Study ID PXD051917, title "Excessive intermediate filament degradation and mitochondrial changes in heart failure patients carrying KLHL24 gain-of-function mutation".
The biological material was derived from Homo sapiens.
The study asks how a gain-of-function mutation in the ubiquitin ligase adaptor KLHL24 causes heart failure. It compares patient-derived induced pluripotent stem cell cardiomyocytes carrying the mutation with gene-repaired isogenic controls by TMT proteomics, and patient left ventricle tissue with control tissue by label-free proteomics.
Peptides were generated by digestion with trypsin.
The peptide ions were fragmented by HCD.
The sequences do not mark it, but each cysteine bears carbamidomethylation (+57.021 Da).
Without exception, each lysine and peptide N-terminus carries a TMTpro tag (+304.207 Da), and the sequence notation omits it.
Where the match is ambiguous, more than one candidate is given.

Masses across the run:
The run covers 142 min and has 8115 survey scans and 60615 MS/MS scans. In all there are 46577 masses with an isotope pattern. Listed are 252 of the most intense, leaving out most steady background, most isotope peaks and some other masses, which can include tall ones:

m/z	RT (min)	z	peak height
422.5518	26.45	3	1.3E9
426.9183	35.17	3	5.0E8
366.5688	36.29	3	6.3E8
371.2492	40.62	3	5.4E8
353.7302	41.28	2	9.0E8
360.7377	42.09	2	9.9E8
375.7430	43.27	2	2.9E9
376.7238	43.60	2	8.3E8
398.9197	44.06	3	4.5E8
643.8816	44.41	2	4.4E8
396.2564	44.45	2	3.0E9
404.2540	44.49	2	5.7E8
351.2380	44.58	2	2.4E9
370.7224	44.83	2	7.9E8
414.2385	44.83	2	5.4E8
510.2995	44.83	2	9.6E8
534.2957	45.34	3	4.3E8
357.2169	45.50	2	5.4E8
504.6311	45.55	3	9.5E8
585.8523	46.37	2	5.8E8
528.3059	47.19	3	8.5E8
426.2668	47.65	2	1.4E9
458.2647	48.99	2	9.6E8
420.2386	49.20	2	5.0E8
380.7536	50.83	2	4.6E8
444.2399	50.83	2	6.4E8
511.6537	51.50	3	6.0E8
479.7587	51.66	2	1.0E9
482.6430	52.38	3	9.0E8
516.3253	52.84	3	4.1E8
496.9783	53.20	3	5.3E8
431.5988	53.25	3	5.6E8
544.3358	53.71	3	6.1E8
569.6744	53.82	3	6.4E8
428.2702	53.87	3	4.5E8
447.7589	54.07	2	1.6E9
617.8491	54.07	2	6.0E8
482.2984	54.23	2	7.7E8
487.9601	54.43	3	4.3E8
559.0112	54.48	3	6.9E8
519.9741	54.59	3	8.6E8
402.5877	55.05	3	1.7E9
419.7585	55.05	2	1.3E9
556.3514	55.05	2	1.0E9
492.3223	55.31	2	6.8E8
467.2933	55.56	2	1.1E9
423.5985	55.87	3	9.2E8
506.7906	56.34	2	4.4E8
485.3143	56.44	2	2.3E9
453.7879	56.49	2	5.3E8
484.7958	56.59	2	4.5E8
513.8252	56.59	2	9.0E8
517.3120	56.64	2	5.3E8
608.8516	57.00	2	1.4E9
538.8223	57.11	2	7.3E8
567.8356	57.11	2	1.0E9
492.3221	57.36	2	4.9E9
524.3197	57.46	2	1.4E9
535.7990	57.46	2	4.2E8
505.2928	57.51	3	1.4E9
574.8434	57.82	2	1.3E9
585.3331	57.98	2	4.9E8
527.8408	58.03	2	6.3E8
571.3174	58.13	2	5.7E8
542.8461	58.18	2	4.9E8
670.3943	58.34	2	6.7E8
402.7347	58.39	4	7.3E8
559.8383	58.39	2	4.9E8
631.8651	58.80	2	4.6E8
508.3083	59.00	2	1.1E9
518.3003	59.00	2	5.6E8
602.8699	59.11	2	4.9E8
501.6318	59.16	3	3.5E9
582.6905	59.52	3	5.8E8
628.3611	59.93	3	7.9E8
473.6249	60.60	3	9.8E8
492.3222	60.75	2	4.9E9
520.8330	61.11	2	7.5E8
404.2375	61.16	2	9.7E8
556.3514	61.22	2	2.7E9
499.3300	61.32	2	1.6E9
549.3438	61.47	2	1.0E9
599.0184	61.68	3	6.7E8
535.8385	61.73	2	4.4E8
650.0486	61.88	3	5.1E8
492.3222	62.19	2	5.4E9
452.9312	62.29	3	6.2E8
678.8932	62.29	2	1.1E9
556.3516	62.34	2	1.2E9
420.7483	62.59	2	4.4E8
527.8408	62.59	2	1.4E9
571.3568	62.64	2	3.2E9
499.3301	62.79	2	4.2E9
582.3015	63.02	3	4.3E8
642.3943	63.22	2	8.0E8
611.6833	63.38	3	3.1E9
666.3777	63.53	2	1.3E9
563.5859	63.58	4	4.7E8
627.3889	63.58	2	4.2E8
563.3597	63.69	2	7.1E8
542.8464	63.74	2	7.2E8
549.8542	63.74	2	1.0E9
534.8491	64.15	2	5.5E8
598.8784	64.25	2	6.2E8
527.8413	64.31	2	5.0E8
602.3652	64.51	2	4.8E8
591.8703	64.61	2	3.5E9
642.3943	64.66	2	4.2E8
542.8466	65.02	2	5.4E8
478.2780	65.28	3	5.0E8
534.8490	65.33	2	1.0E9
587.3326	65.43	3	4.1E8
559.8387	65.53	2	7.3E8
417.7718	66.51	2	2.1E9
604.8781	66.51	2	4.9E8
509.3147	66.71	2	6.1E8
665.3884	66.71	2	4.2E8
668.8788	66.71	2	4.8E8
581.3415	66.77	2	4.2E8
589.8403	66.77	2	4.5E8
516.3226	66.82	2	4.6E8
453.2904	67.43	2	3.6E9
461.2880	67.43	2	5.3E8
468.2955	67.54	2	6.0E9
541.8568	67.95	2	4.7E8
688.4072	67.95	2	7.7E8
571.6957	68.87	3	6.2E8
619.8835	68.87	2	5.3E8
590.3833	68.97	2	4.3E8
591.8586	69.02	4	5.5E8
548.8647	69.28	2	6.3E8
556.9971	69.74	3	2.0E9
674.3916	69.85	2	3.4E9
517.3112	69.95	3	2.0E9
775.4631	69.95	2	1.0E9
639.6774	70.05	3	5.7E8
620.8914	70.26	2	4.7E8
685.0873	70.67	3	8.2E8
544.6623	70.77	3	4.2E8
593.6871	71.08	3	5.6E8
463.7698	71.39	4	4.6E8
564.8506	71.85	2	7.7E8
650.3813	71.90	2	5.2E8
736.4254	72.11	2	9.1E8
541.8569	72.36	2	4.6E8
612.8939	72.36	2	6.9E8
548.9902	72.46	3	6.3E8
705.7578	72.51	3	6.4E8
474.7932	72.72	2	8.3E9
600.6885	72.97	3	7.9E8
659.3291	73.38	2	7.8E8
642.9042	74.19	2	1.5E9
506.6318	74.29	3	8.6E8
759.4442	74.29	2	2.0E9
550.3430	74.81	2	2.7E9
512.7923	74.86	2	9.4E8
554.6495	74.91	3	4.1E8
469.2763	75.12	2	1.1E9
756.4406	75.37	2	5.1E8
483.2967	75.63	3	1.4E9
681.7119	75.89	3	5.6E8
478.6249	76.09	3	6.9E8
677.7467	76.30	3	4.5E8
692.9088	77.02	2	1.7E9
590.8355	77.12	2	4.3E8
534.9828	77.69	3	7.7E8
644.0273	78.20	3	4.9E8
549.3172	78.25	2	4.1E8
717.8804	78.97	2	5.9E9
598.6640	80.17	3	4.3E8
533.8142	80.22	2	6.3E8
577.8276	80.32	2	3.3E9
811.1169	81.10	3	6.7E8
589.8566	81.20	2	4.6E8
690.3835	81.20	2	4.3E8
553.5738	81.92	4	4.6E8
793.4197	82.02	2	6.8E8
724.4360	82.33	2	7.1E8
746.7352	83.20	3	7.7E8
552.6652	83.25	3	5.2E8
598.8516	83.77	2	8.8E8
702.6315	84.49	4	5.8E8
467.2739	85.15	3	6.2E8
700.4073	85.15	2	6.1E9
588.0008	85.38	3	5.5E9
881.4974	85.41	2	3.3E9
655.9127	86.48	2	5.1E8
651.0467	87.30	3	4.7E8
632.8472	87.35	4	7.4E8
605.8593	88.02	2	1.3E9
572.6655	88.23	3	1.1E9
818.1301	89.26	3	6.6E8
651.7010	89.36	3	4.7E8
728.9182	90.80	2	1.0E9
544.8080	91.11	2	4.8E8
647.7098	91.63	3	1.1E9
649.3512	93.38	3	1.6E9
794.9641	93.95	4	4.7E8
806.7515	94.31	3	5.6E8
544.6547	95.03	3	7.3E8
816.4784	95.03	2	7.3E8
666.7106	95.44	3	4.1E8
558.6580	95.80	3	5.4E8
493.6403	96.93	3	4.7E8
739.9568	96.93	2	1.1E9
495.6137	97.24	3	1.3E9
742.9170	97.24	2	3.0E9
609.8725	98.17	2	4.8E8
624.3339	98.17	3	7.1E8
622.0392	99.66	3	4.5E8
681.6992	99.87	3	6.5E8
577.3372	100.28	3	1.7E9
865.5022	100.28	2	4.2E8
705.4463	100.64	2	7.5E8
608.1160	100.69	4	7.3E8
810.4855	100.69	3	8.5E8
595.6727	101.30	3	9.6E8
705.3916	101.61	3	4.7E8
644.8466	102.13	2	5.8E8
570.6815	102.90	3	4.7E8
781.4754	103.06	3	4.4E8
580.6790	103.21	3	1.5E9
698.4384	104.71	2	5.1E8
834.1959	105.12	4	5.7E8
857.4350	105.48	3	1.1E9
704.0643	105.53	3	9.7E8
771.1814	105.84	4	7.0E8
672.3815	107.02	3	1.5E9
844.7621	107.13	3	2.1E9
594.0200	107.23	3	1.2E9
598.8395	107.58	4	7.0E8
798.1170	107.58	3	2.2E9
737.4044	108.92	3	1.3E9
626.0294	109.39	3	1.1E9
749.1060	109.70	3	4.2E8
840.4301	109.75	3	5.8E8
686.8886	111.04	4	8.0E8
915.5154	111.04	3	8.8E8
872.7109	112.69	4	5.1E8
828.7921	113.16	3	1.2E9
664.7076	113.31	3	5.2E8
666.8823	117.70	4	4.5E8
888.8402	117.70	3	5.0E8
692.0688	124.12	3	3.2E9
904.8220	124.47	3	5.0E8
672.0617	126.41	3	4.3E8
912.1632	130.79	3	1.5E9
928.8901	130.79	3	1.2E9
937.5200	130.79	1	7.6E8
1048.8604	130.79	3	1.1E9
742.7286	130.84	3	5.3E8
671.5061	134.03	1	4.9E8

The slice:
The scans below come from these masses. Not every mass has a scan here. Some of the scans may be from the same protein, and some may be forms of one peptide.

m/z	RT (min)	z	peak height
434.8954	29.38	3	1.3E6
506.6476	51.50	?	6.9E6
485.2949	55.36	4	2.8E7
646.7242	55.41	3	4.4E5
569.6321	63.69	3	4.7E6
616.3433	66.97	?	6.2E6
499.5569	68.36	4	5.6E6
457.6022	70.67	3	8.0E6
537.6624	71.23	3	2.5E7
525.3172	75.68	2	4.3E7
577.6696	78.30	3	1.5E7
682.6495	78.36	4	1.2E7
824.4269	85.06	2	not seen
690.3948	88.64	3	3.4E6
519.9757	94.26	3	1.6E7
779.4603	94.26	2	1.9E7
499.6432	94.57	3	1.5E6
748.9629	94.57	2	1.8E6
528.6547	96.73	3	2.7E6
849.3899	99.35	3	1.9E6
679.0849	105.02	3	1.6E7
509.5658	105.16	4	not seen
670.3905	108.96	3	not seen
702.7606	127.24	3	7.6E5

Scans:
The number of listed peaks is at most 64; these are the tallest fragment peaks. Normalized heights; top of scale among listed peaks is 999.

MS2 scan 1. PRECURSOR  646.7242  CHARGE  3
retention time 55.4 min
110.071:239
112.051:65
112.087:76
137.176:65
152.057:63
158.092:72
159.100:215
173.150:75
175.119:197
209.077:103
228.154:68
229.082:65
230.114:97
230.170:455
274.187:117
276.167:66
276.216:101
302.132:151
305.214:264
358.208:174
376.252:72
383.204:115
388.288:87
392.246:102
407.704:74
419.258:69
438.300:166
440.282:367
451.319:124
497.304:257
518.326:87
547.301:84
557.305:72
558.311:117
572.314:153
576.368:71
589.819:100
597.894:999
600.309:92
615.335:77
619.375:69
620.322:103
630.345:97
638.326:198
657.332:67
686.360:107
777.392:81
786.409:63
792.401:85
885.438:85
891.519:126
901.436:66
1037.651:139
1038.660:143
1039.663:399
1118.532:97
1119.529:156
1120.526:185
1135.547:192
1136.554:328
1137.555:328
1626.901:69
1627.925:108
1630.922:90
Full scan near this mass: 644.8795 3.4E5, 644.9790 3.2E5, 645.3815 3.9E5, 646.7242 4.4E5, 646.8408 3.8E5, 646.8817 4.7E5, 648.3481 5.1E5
Rank 1: AEDGHAVAKK
Confidence: good
Not ruled out: none found
From: Lamin-B2 (LMNB2, Q03252)
Peak identities: y1 at 451.319, b1 at 376.252, b3 at 620.322, b5 2+ at 407.704, b6 at 885.438, immonium H at 110.071, whole tag at 305.214

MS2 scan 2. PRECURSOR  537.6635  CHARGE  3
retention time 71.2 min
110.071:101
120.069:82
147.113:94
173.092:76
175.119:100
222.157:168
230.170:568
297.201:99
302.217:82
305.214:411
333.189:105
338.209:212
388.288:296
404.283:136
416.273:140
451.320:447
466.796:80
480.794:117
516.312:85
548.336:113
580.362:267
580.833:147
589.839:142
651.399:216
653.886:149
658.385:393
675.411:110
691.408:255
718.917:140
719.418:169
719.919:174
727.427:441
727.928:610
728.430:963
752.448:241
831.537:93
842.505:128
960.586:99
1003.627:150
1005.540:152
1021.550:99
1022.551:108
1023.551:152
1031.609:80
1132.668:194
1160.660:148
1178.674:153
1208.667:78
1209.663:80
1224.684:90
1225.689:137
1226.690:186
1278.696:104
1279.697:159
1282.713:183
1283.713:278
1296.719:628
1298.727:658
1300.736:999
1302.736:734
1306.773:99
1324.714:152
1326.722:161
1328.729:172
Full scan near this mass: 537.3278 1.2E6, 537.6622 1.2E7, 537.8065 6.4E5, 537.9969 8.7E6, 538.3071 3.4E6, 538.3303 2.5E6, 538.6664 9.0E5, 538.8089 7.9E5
Rank 1: VRDALTAEK
Confidence: firm
Not ruled out: none found
From: Calcyclin-binding protein (CACYBP, Q9HB71)
Peak identities: y1 at 451.320, y2 at 580.362, y3 at 651.399, y4 at 752.448, b1 at 404.283, b3 at 675.411, b3 2+ at 338.209, b6 at 960.586, b6 2+ at 480.794, b7 at 1031.609, b7 2+ at 516.312, b8 at 1160.660, b8 2+ at 580.833, b3-NH3 at 658.385, b4-H2O at 728.430, b5-NH3 at 842.505, a7 at 1003.627, a8 at 1132.668, whole tag at 305.214

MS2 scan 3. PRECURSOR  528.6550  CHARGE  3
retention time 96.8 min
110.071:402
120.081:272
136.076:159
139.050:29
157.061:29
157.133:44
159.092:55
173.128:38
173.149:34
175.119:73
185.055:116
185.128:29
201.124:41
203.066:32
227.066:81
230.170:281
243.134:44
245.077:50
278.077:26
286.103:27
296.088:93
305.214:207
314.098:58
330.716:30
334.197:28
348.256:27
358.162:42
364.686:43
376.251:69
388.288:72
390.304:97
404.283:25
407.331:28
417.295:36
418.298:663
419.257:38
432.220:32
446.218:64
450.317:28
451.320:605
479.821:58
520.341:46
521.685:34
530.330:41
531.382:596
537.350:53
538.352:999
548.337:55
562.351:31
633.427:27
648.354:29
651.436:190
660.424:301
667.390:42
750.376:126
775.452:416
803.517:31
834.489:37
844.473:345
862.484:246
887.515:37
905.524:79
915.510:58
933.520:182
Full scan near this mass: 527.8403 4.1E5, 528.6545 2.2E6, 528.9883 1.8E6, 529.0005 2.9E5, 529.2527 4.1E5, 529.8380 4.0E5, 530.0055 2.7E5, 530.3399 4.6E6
Rank 1: LLEDSALSK
Confidence: firm
Not ruled out: none found
From: SWI/SNF-related matrix-associated actin-dependent regulator of chromatin subfamily D member 1 (SMARCD1, Q96GM5)
Peak identities: y1 at 451.320, y2 at 538.352, y3 at 651.436, b1 at 418.298, b2 at 531.382, b3 at 660.424, b4 at 775.452, b5 at 862.484, b6 at 933.520, y2-H2O at 520.341, y3-H2O at 633.427, b5-H2O at 844.473, b6-H2O at 915.510, a1 at 390.304, a5 at 834.489, a6 at 905.524, int AL-CO at 157.133, int LS-CO at 173.128, int DS-H2O at 185.055, int AL at 185.128, int LS at 201.124, int DS at 203.066, int ED-H2O at 227.066, int LE at 243.134, int ED at 245.077, int LED at 358.162, whole tag at 305.214

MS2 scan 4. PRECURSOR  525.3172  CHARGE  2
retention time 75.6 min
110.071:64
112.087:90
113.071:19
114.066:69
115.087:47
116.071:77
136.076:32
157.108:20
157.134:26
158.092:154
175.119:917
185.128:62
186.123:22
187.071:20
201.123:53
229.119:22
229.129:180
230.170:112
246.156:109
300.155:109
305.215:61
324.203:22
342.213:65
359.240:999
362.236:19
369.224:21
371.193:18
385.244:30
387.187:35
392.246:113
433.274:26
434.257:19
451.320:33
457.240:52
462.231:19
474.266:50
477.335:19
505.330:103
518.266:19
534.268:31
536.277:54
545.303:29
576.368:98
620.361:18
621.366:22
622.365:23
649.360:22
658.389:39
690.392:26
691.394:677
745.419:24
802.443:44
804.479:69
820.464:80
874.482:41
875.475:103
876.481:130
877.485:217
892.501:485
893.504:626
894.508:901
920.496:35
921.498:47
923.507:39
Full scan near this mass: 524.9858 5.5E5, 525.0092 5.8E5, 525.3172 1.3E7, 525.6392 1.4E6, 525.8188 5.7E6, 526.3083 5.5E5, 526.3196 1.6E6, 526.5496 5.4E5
Rank 1: SLADIAR
Confidence: firm
Not ruled out: none found
From: Proteasome subunit alpha type-3 (PSMA3, P25788)
Peak identities: y1 at 175.119, y2 at 246.156, y3 at 359.240, y4 at 474.266, y5 at 545.303, y6 at 658.389, b1 at 392.246, b2 at 505.330, b3 at 576.368, b4 at 691.394, b5 at 804.479, y1-H2O at 157.108, y1-NH3 at 158.092, y2-NH3 at 229.129, y3-NH3 at 342.213, y4-NH3 at 457.240, a2 at 477.335, int LA-CO at 157.134, int LA at 185.128, int AD at 187.071, int DI-CO at 201.123, int DI at 229.119, int LAD at 300.155, int ADIA at 371.193, immonium R-NH3 at 112.087, whole tag at 305.215

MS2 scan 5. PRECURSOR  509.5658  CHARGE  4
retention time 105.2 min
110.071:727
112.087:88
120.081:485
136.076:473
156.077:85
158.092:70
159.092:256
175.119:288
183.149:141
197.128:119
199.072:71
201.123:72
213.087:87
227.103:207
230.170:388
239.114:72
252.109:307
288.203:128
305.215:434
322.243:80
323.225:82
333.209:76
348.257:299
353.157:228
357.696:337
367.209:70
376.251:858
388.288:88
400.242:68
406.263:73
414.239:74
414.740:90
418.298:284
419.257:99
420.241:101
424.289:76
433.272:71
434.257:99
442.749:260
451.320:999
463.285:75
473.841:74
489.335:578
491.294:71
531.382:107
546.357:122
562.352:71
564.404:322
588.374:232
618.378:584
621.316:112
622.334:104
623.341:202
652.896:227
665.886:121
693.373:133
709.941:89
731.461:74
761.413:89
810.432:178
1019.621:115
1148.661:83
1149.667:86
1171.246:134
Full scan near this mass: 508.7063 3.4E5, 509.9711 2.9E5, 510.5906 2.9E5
Rank 1: ALELENDRLLLK
Confidence: firm
Not ruled out: none found
From: Lamin-B2 (LMNB2, Q03252)
Peak identities: y1 at 451.320, y2 at 564.404, y5 2+ at 473.841, y7 2+ at 588.374, y8 2+ at 652.896, b1 at 376.251, b2 at 489.335, b3 at 618.378, b4 at 731.461, b8 2+ at 623.341, a1 at 348.257, immonium R-NH3 at 112.087, whole tag at 305.215

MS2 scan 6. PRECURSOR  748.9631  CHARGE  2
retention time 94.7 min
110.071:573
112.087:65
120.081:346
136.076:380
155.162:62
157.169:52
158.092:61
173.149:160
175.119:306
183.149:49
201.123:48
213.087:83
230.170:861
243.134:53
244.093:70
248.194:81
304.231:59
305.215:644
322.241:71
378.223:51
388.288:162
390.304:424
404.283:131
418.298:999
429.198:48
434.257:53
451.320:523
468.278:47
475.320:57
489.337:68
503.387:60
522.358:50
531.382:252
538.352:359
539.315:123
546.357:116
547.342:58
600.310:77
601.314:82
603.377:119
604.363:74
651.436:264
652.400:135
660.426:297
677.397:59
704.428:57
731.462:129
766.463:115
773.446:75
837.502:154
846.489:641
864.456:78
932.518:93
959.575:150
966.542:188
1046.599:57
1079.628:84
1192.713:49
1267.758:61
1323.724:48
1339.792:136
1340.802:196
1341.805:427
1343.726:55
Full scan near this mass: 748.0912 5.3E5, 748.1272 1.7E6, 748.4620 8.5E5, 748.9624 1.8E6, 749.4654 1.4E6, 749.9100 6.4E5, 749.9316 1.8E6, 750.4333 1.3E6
Rank 1: LIEADISK
Confidence: firm
Not ruled out: none found
From: CDK5 regulatory subunit-associated protein 3 (CDK5RAP3, Q96JB5)
Peak identities: y1 at 451.320, y2 at 538.352, y3 at 651.436, y4 at 766.463, y5 at 837.502, y6 at 966.542, y7 at 1079.628, b1 at 418.298, b2 at 531.382, b3 at 660.426, b4 at 731.462, b5 at 846.489, b6 at 959.575, b7 at 1046.599, a1 at 390.304, a2 at 503.387, int IS at 201.123, int IE at 243.134, int IEAD at 429.198, whole tag at 305.215

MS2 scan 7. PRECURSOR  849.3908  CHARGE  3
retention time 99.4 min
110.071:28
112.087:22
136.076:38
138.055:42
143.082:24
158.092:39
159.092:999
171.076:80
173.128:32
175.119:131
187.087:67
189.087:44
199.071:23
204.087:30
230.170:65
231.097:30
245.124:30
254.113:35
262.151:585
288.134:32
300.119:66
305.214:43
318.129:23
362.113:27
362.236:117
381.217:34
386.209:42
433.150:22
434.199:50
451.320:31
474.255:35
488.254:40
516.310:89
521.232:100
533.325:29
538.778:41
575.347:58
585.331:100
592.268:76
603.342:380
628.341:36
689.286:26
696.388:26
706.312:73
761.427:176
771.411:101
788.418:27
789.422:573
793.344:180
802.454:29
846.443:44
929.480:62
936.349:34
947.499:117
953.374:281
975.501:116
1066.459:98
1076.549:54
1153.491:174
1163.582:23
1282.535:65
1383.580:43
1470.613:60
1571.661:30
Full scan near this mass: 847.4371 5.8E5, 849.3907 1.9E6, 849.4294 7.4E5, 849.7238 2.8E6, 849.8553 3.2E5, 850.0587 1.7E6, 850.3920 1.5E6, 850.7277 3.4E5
Rank 1: GPGSWWTSTESLCSNASGDSR
Confidence: firm
Not ruled out: none found
From: KN motif and ankyrin repeat domain-containing protein 2 (KANK2, Q63ZY3)
Peak identities: y1 at 175.119, y2 at 262.151, y4 at 434.199, y5 at 521.232, y6 at 592.268, y7 at 706.312, y8 at 793.344, y9 at 953.374, y10 at 1066.459, y11 at 1153.491, y12 at 1282.535, y13 at 1383.580, y14 at 1470.613, y15 at 1571.661, b1 at 362.236, b3 at 516.310, b4 at 603.342, b5 at 789.422, b6 at 975.501, b7 at 1076.549, b8 at 1163.582, y1-NH3 at 158.092, y2-NH3 at 245.124, y7-NH3 at 689.286, y9-NH3 at 936.349, b4-H2O at 585.331, b5-H2O at 771.411, a4 at 575.347, a5 at 761.427, int TS-H2O at 171.076, int TS at 189.087, int TE at 231.097, int WT at 288.134, int STE-H2O at 300.119, int STE at 318.129, int CSN at 362.113, int CSNA at 433.150, immonium R-NH3 at 112.087, immonium W at 159.092, whole tag at 305.214

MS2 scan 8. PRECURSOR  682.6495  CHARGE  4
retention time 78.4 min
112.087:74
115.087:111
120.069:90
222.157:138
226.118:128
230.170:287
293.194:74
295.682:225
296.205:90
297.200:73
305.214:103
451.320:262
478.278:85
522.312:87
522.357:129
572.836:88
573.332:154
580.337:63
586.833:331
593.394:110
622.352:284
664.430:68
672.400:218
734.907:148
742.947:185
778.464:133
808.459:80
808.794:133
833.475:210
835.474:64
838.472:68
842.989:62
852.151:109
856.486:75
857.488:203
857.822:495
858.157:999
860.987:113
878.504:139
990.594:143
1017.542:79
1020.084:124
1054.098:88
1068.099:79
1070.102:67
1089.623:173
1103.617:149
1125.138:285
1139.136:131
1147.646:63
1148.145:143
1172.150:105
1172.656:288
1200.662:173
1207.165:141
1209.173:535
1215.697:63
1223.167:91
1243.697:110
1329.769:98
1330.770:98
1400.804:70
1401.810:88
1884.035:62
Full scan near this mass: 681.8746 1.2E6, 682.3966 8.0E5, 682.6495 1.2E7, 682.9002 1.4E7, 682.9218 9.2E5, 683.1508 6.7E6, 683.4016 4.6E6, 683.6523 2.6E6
Rank 1: ERVPSVAEAPQLRPAGTAAAK
Confidence: firm
Not ruled out: none found
From: KN motif and ankyrin repeat domain-containing protein 2 (KANK2, Q63ZY3)
Peak identities: y1 at 451.320, y2 at 522.357, y3 at 593.394, y3 2+ at 297.200, y4 at 664.430, y8 at 990.594, y12 2+ at 742.947, y13 2+ at 778.464, y14 2+ at 842.989, y15 2+ at 878.504, y18 2+ at 1020.084, b2 2+ at 295.682, b7 2+ at 522.312, b8 at 1172.656, b8 2+ at 586.833, b9 at 1243.697, b9 2+ at 622.352, b11 2+ at 734.907, b18 2+ at 1068.099, b19 2+ at 1103.617, b20 2+ at 1139.136, b2-NH3 at 573.332, b3-NH3 at 672.400, b5-NH3 at 856.486, b6-NH3 2+ at 478.278, b13-NH3 2+ at 860.987, a9 at 1215.697, int PAG at 226.118, immonium R-NH3 at 112.087, whole tag at 305.214

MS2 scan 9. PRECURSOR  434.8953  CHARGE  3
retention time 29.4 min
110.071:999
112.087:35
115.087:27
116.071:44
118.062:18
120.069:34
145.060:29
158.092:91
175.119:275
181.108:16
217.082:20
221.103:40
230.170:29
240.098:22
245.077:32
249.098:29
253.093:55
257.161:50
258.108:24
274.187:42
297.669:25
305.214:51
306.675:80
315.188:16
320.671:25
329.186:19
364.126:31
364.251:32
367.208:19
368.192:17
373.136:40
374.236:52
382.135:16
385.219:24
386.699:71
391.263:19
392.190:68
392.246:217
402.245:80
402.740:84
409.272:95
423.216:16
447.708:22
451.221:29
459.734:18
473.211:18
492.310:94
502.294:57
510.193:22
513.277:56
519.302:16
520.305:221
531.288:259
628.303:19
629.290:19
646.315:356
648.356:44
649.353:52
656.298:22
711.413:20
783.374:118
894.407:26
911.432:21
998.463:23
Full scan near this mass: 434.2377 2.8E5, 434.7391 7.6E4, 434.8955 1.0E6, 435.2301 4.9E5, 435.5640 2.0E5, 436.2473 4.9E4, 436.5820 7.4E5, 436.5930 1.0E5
Rank 1: SQHDEQVR
Confidence: firm
Not ruled out: none found
From: Lamin-B2 (LMNB2, Q03252)
Peak identities: y1 at 175.119, y2 at 274.187, y3 at 402.245, y4 at 531.288, y5 at 646.315, y6 at 783.374, y6 2+ at 392.190, y7 at 911.432, b1 at 392.246, b2 at 520.305, b3 2+ at 329.186, b4 2+ at 386.699, b5 2+ at 451.221, y1-NH3 at 158.092, y2-NH3 at 257.161, y3-NH3 at 385.219, y4-H2O at 513.277, y5-H2O at 628.303, y5-NH3 at 629.290, y7-NH3 at 894.407, y7-NH3 2+ at 447.708, b2-H2O at 502.294, b3-NH3 2+ at 320.671, a1 at 364.251, a2 at 492.310, int DE-CO at 217.082, int EQ-H2O at 240.098, int DE at 245.077, int HD at 253.093, int EQ at 258.108, int HDE-H2O at 364.126, int DEQ at 373.136, int HDE at 382.135, int QHDE at 510.193, immonium H at 110.071, immonium R-NH3 at 112.087, whole tag at 305.214

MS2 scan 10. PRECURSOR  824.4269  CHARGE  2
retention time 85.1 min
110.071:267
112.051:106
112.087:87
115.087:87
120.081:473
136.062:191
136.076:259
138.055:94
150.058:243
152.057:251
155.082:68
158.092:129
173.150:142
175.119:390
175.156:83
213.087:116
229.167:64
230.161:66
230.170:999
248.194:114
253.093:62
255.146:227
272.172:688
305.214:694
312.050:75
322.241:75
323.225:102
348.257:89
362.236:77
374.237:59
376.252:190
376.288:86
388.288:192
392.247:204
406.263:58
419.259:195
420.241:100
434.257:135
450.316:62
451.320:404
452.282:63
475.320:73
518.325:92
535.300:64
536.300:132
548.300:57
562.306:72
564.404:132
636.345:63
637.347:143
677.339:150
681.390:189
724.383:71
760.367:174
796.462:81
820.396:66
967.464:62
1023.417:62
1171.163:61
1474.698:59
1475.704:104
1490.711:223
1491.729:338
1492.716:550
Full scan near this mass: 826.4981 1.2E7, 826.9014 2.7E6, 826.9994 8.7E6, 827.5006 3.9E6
Rank 1: NVYFAQYGEPR
Confidence: firm
Not ruled out: none found
From: Divergent protein kinase domain 2A (DIPK2A, Q8NDZ4)
Peak identities: y1 at 175.119, y2 at 272.172, y7 at 820.396, y8 at 967.464, b1 at 419.259, b2 at 518.325, b3 at 681.390, y1-NH3 at 158.092, y2-NH3 at 255.146, immonium R-NH3 at 112.087, immonium F at 120.081, immonium Y at 136.076, whole tag at 305.214

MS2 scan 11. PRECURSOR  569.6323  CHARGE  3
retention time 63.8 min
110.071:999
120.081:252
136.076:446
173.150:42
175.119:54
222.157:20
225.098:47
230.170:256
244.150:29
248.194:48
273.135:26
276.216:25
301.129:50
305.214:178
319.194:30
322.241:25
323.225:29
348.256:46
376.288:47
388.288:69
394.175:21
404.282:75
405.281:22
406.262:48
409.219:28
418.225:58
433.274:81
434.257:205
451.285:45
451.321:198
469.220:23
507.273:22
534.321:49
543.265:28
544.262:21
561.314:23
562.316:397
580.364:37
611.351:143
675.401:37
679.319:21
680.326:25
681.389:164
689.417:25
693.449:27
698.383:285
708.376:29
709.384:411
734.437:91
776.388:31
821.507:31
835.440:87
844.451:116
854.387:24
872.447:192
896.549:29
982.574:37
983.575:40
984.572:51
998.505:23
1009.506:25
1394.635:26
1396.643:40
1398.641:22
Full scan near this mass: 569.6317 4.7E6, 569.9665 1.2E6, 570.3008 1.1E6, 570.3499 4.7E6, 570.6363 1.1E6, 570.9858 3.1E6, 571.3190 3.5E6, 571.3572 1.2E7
Rank 1: EQFYHSCK
Confidence: firm
Not ruled out: none found
From: CDK5 regulatory subunit-associated protein 3 (CDK5RAP3, Q96JB5)
Peak identities: y1 at 451.321, y2 at 611.351, y3 at 698.383, y4 at 835.440, y4 2+ at 418.225, y5 at 998.505, b1 at 434.257, b2 at 562.316, b3 at 709.384, b4 at 872.447, b5 at 1009.506, y4-H2O 2+ at 409.219, a1 at 406.262, a2 at 534.321, a3 at 681.389, a4 at 844.451, int HS at 225.098, int YH-CO at 273.135, int YH at 301.129, immonium H at 110.071, immonium F at 120.081, immonium Y at 136.076, whole tag at 305.214

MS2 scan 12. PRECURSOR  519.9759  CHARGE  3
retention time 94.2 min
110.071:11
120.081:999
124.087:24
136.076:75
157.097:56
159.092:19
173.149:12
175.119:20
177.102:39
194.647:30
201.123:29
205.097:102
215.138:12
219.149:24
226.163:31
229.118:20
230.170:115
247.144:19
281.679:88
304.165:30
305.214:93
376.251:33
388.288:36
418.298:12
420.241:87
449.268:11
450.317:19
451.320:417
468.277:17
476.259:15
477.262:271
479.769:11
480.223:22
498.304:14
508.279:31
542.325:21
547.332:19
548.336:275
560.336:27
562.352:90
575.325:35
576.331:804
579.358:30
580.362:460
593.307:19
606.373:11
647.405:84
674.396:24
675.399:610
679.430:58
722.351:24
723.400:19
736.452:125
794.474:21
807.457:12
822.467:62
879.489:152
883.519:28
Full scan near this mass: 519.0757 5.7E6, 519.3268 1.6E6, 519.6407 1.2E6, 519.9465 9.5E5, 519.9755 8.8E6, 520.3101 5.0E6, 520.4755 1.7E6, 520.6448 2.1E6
Rank 1: DGVVFGVEK
Confidence: firm
Not ruled out: none found
From: Proteasome subunit alpha type-3 (PSMA3, P25788)
Peak identities: y1 at 451.320, y1 2+ at 226.163, y2 at 580.362, y3 at 679.430, y4 at 736.452, y5 at 883.519, b1 at 420.241, b2 at 477.262, b3 at 576.331, b4 at 675.399, b5 at 822.467, b6 at 879.489, y2-H2O at 562.352, y2-H2O 2+ at 281.679, a2 at 449.268, a3 at 548.336, a4 at 647.405, a5 at 794.474, int GV at 157.097, int FG-CO at 177.102, int VE-CO at 201.123, int FG at 205.097, int VF-CO at 219.149, int VE at 229.118, int VF at 247.144, int VFG at 304.165, immonium F at 120.081, whole tag at 305.214
Likely interfering peptide: APSYLEISSMR [z=3] - y1 at 175.119, y4 at 480.223, b3 at 560.336, y5 at 593.307, y6 at 722.351, b4 at 723.400

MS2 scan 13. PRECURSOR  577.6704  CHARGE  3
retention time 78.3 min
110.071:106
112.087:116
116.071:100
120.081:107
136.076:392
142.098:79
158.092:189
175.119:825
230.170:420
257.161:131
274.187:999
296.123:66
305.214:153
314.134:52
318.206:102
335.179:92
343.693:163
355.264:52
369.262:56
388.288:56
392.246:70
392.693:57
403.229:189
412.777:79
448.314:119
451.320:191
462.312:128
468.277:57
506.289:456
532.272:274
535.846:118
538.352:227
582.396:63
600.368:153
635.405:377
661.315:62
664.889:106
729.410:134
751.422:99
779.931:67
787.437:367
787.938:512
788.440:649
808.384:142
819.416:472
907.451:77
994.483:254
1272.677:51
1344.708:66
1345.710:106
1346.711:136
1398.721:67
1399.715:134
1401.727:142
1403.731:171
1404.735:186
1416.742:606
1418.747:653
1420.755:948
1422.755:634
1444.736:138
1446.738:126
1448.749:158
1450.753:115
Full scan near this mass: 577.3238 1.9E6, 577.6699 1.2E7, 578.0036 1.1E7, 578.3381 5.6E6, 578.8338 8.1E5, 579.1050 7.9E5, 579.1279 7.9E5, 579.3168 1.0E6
Rank 1: KSVFEEEVR
Confidence: firm
Not ruled out: none found
From: Lamin-B2 (LMNB2, Q03252)
Peak identities: y1 at 175.119, y2 at 274.187, y3 at 403.229, y4 at 532.272, y5 at 661.315, y6 at 808.384, y7 at 907.451, y8 at 994.483, b1 2+ at 369.262, b2 2+ at 412.777, b3 2+ at 462.312, b4 2+ at 535.846, b5 2+ at 600.368, b6 2+ at 664.889, b7 2+ at 729.410, y1-NH3 at 158.092, y2-NH3 at 257.161, immonium R-NH3 at 112.087, immonium F at 120.081, whole tag at 305.214

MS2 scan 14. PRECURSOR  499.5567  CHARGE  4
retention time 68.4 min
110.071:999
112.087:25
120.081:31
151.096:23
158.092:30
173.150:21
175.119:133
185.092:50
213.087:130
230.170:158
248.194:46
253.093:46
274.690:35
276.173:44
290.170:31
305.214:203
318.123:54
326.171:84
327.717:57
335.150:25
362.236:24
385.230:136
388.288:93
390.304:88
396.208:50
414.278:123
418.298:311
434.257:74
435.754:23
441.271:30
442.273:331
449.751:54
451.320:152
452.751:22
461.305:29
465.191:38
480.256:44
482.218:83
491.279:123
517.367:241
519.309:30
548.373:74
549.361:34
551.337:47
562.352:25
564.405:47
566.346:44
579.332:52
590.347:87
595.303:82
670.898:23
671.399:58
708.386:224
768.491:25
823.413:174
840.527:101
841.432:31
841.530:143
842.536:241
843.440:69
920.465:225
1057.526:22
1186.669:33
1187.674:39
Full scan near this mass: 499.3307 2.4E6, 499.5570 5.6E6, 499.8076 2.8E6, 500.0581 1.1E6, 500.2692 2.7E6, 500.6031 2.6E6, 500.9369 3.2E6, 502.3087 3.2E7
Rank 1: IVHDEVKDK
Confidence: firm
Not ruled out: none found
From: Proteasome subunit alpha type-3 (PSMA3, P25788)
Peak identities: y1 at 451.320, y2 at 566.346, y4 2+ at 549.361, y6 2+ at 671.399, b1 at 418.298, b2 at 517.367, b3 2+ at 327.717, b4 2+ at 385.230, b5 2+ at 449.751, a1 at 390.304, immonium H at 110.071, whole tag at 305.214

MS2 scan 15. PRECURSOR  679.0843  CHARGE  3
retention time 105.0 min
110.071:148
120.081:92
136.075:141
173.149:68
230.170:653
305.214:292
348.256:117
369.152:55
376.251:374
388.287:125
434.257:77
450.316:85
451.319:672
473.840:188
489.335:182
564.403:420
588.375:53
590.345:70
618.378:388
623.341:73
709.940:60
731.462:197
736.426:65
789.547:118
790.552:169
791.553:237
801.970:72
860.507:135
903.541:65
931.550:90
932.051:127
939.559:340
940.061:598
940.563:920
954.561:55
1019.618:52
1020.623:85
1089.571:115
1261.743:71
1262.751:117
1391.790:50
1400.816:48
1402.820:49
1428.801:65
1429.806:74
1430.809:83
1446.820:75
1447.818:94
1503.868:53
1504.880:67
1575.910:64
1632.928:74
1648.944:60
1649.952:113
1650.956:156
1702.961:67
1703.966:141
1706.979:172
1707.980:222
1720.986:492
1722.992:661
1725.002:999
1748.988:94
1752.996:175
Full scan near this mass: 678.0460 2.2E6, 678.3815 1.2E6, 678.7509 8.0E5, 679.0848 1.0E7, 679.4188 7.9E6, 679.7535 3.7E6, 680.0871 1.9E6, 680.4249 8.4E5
The same neutral mass as scan 5, in a different charge state and at about the same time. The peaks in common include that scan's b2, b3, b4, b8 2+, y1, y2, y5 2+ and y7 2+.
Rank 1: ALELENDRLLLK
Confidence: firm
Not ruled out: none found
From: Lamin-B2 (LMNB2, Q03252)
Peak identities: y1 at 451.319, y2 at 564.403, y5 2+ at 473.840, y7 2+ at 588.375, b1 at 376.251, b2 at 489.335, b3 at 618.378, b4 at 731.462, b5 at 860.507, b7 at 1089.571, b8 2+ at 623.341, b10 2+ at 736.426, a1 at 348.256, whole tag at 305.214

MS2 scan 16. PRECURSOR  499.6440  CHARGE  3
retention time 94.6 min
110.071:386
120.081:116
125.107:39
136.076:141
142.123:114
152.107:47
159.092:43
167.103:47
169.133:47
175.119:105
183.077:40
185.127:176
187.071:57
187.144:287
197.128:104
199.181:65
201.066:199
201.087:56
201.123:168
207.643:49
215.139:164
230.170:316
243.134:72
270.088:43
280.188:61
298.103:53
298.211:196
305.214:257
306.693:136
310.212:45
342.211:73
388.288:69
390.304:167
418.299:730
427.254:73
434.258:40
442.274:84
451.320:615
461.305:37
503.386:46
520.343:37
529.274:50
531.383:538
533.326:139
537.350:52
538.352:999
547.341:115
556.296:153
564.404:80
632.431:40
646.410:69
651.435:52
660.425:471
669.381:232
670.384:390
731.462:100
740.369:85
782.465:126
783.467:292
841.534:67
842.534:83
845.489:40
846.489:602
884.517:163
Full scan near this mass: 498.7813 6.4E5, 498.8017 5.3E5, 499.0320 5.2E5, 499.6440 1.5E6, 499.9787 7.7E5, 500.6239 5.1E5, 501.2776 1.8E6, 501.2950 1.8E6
The same neutral mass as scan 6, at another charge and at about the same time. The peaks in common include that scan's b1, b2, b3, b4, b5, y1, y2 and y3.
Rank 1: LIEADISK
Confidence: firm
Not ruled out: none found
From: CDK5 regulatory subunit-associated protein 3 (CDK5RAP3, Q96JB5)
Peak identities: y1 at 451.320, y2 at 538.352, y3 at 651.435, b1 at 418.299, b2 at 531.383, b3 at 660.425, b4 at 731.462, b5 at 846.489, y2-H2O at 520.343, a1 at 390.304, a2 at 503.386, a3 at 632.431, int EA-H2O at 183.077, int AD at 187.071, int EA at 201.087, int IS at 201.123, int IE-CO at 215.139, int IE at 243.134, whole tag at 305.214

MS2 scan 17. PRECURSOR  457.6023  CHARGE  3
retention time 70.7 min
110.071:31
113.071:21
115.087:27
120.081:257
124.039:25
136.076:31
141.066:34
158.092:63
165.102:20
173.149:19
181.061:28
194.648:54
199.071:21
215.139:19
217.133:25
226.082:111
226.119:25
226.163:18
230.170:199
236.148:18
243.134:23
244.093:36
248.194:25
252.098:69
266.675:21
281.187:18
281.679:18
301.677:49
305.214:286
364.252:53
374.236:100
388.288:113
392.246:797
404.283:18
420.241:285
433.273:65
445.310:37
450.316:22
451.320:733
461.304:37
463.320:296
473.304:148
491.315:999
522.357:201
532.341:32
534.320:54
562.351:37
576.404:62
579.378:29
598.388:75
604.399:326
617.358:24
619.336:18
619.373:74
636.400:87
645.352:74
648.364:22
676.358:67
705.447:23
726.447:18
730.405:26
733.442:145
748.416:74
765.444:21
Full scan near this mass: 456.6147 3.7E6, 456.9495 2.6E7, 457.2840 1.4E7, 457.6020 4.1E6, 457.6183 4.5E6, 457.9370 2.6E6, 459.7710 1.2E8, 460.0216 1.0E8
Rank 1: QEGGPFK
Confidence: fair
Not ruled out: none found
From: Large ribosomal subunit protein bL32m (MRPL32, Q9BYC8), if the peptide is right
Peak identities: y1 at 451.320, y1 2+ at 226.163, y2 at 598.388, b1 at 433.273, b3 at 619.336, b4 at 676.358, a2 at 534.320, a4 at 648.364, immonium F at 120.081, whole tag at 305.214

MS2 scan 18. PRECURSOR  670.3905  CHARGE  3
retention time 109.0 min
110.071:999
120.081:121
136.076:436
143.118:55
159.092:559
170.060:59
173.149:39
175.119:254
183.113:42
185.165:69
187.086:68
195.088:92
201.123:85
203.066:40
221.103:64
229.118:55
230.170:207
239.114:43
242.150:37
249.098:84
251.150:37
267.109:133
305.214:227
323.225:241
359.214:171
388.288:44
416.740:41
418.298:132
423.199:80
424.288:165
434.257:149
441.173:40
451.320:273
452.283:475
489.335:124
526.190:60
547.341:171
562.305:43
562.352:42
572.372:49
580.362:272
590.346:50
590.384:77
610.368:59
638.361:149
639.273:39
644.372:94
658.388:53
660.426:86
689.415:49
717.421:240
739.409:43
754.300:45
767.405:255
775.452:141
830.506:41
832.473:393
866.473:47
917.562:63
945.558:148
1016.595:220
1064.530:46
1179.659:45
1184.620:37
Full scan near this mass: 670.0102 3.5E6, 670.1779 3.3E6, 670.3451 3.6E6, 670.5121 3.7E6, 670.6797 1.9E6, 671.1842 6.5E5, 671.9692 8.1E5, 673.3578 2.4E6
Rank 1: EILDGLAYIHEK
Confidence: firm
Not ruled out: none found
From: eIF-2-alpha kinase GCN2 (EIF2AK4, Q9P2K8)
Peak identities: y1 at 451.320, y2 at 580.362, y3 at 717.421, y3 2+ at 359.214, y4 at 830.506, b1 at 434.257, b2 at 547.341, b3 at 660.426, b4 at 775.452, b5 at 832.473, b6 at 945.558, b7 at 1016.595, b8 at 1179.659, y2-H2O at 562.352, a6 at 917.562, int LD-CO at 201.123, int LD at 229.118, int HE-CO at 239.114, int GLA at 242.150, int HE-H2O at 249.098, int IH at 251.150, int HE at 267.109, immonium H at 110.071, immonium Y at 136.076, whole tag at 305.214

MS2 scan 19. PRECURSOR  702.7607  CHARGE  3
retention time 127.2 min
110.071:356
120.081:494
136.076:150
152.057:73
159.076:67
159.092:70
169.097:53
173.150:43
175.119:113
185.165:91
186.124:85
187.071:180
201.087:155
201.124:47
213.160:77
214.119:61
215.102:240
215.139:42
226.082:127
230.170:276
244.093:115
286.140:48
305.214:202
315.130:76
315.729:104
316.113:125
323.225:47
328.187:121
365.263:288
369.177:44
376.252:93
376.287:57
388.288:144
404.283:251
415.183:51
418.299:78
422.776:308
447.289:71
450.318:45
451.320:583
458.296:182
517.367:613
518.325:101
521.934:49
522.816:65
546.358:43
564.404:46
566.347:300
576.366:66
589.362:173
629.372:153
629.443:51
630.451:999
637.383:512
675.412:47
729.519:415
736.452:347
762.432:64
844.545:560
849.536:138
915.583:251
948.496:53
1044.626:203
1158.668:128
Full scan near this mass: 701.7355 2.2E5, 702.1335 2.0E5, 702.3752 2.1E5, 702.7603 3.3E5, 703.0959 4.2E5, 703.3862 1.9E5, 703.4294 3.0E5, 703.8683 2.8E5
Rank 1: VIIVDAENVLVADK
Confidence: firm
Not ruled out: none found
From: Divergent protein kinase domain 2A (DIPK2A, Q8NDZ4)
Peak identities: y1 at 451.320, y2 at 566.347, y3 at 637.383, y4 at 736.452, y5 at 849.536, b1 at 404.283, b2 at 517.367, b3 at 630.451, b4 at 729.519, b5 at 844.545, b6 at 915.583, b7 at 1044.626, b8 at 1158.668, a1 at 376.287, int DA-CO at 159.076, int IV-CO at 185.165, int NV-CO at 186.124, int DA at 187.071, int AE at 201.087, int IV at 213.160, int NV at 214.119, int VD at 215.102, int EN-H2O at 226.082, int EN at 244.093, int VDA at 286.140, int AEN at 315.130, int DAE at 316.113, int IVD at 328.187, int VDAE at 415.183, whole tag at 305.214

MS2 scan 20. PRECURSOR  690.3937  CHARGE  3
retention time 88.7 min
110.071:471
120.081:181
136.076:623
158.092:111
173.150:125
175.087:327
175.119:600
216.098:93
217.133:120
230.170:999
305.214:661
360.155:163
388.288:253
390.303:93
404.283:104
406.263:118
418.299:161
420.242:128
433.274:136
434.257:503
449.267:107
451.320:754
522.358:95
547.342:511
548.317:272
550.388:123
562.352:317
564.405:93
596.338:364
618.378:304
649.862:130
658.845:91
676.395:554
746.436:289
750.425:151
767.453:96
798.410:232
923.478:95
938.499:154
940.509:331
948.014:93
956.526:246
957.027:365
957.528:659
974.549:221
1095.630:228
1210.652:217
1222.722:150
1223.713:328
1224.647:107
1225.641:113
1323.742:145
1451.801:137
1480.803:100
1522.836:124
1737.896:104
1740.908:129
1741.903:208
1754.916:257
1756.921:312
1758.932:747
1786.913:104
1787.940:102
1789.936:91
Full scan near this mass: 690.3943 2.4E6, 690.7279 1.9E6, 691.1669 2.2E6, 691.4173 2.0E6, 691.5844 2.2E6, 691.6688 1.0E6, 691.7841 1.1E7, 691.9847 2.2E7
Rank 1: ELAQLDQSICKR
Confidence: firm
Not ruled out: none found
From: Divergent protein kinase domain 2A (DIPK2A, Q8NDZ4)
Peak identities: y1 at 175.119, y3 at 767.453, y6 at 1095.630, y6 2+ at 548.317, y7 at 1210.652, y8 at 1323.742, y9 at 1451.801, y10 at 1522.836, b1 at 434.257, b2 at 547.342, b3 at 618.378, b4 at 746.436, b6 at 974.549, y1-NH3 at 158.092, y3-NH3 at 750.425, b6-NH3 at 957.528, a1 at 406.263, whole tag at 305.214

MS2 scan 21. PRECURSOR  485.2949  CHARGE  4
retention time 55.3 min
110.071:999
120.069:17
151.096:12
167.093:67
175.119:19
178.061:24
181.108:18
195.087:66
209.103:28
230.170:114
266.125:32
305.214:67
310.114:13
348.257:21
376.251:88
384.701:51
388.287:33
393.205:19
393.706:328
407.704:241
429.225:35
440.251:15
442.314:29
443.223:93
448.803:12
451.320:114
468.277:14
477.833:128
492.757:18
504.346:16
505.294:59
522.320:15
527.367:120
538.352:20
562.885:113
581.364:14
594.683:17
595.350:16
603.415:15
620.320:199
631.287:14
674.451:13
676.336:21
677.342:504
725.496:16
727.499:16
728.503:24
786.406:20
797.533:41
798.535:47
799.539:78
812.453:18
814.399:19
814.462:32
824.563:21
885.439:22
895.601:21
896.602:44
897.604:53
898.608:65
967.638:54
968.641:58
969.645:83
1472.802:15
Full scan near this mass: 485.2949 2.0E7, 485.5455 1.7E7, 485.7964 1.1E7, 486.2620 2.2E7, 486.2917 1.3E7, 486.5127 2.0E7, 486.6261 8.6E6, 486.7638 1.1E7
Same neutral mass as scan 1, in a different charge state and at about the same time. Shared peaks include that scan's b1, b3, b5 2+, b6 and y1.
Rank 1: AEDGHAVAKK
Confidence: firm
Not ruled out: none found
From: Lamin-B2 (LMNB2, Q03252)
Peak identities: y1 at 451.320, y2 2+ at 442.314, y3 2+ at 477.833, y4 2+ at 527.367, y5 2+ at 562.885, b1 at 376.251, b2 at 505.294, b3 at 620.320, b4 at 677.342, b5 at 814.399, b5 2+ at 407.704, b6 at 885.439, b6 2+ at 443.223, b7 2+ at 492.757, a1 at 348.257, a5 at 786.406, int GH-CO at 167.093, int HA-CO at 181.108, int GH at 195.087, int HA at 209.103, int GHA at 266.125, int DGH at 310.114, int AK at 504.346, int VAK at 603.415, int AVAK at 674.451, immonium H at 110.071, whole tag at 305.214

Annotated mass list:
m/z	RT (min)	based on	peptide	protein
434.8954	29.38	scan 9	SQHDEQVR	LMNB2
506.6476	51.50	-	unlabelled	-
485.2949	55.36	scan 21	AEDGHAVAKK	LMNB2
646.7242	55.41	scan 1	AEDGHAVAKK	LMNB2
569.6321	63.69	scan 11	EQFYHSCK	CDK5RAP3
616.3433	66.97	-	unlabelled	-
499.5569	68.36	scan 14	IVHDEVKDK	PSMA3
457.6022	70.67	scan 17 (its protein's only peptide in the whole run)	QEGGPFK (uncertain)	MRPL32, if the peptide is right (rests on one peptide)
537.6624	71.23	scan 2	VRDALTAEK	CACYBP
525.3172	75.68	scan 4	SLADIAR	PSMA3
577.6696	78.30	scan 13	KSVFEEEVR	LMNB2
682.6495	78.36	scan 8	ERVPSVAEAPQLRPAGTAAAK	KANK2
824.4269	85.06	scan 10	NVYFAQYGEPR	DIPK2A
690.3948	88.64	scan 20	ELAQLDQSICKR	DIPK2A
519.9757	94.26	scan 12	DGVVFGVEK	PSMA3
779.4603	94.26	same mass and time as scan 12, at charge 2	DGVVFGVEK	PSMA3
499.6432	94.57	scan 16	LIEADISK	CDK5RAP3
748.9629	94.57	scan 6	LIEADISK	CDK5RAP3
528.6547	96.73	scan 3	LLEDSALSK	SMARCD1
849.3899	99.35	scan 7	GPGSWWTSTESLCSNASGDSR	KANK2
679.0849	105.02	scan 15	ALELENDRLLLK	LMNB2
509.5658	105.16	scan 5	ALELENDRLLLK	LMNB2
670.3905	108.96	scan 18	EILDGLAYIHEK	EIF2AK4
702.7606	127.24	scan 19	VIIVDAENVLVADK	DIPK2A

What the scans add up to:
- Scans 1, 5, 9, 13, 15 and 21: 4 peptides of Lamin-B2 (LMNB2, Q03252). These scans cover residues 66-77, 187-196, 223-231 and 265-272 of its 620 residues.
- Scans 4, 12 and 14: 3 peptides of Proteasome subunit alpha type-3 (PSMA3, P25788). These scans cover residues 44-52, 87-93 and 200-208 of its 255 residues.
- Scans 6, 11 and 16: 2 peptides of CDK5 regulatory subunit-associated protein 3 (CDK5RAP3, Q96JB5). These scans cover residues 159-166 and 485-492 of its 506 residues.
- Scans 7 and 8: 2 peptides of KN motif and ankyrin repeat domain-containing protein 2 (KANK2, Q63ZY3). These scans cover residues 76-96 and 536-556 of its 851 residues.
- Scans 10, 19 and 20: 3 peptides of Divergent protein kinase domain 2A (DIPK2A, Q8NDZ4). These scans cover residues 90-100, 117-128 and 302-315 of its 430 residues.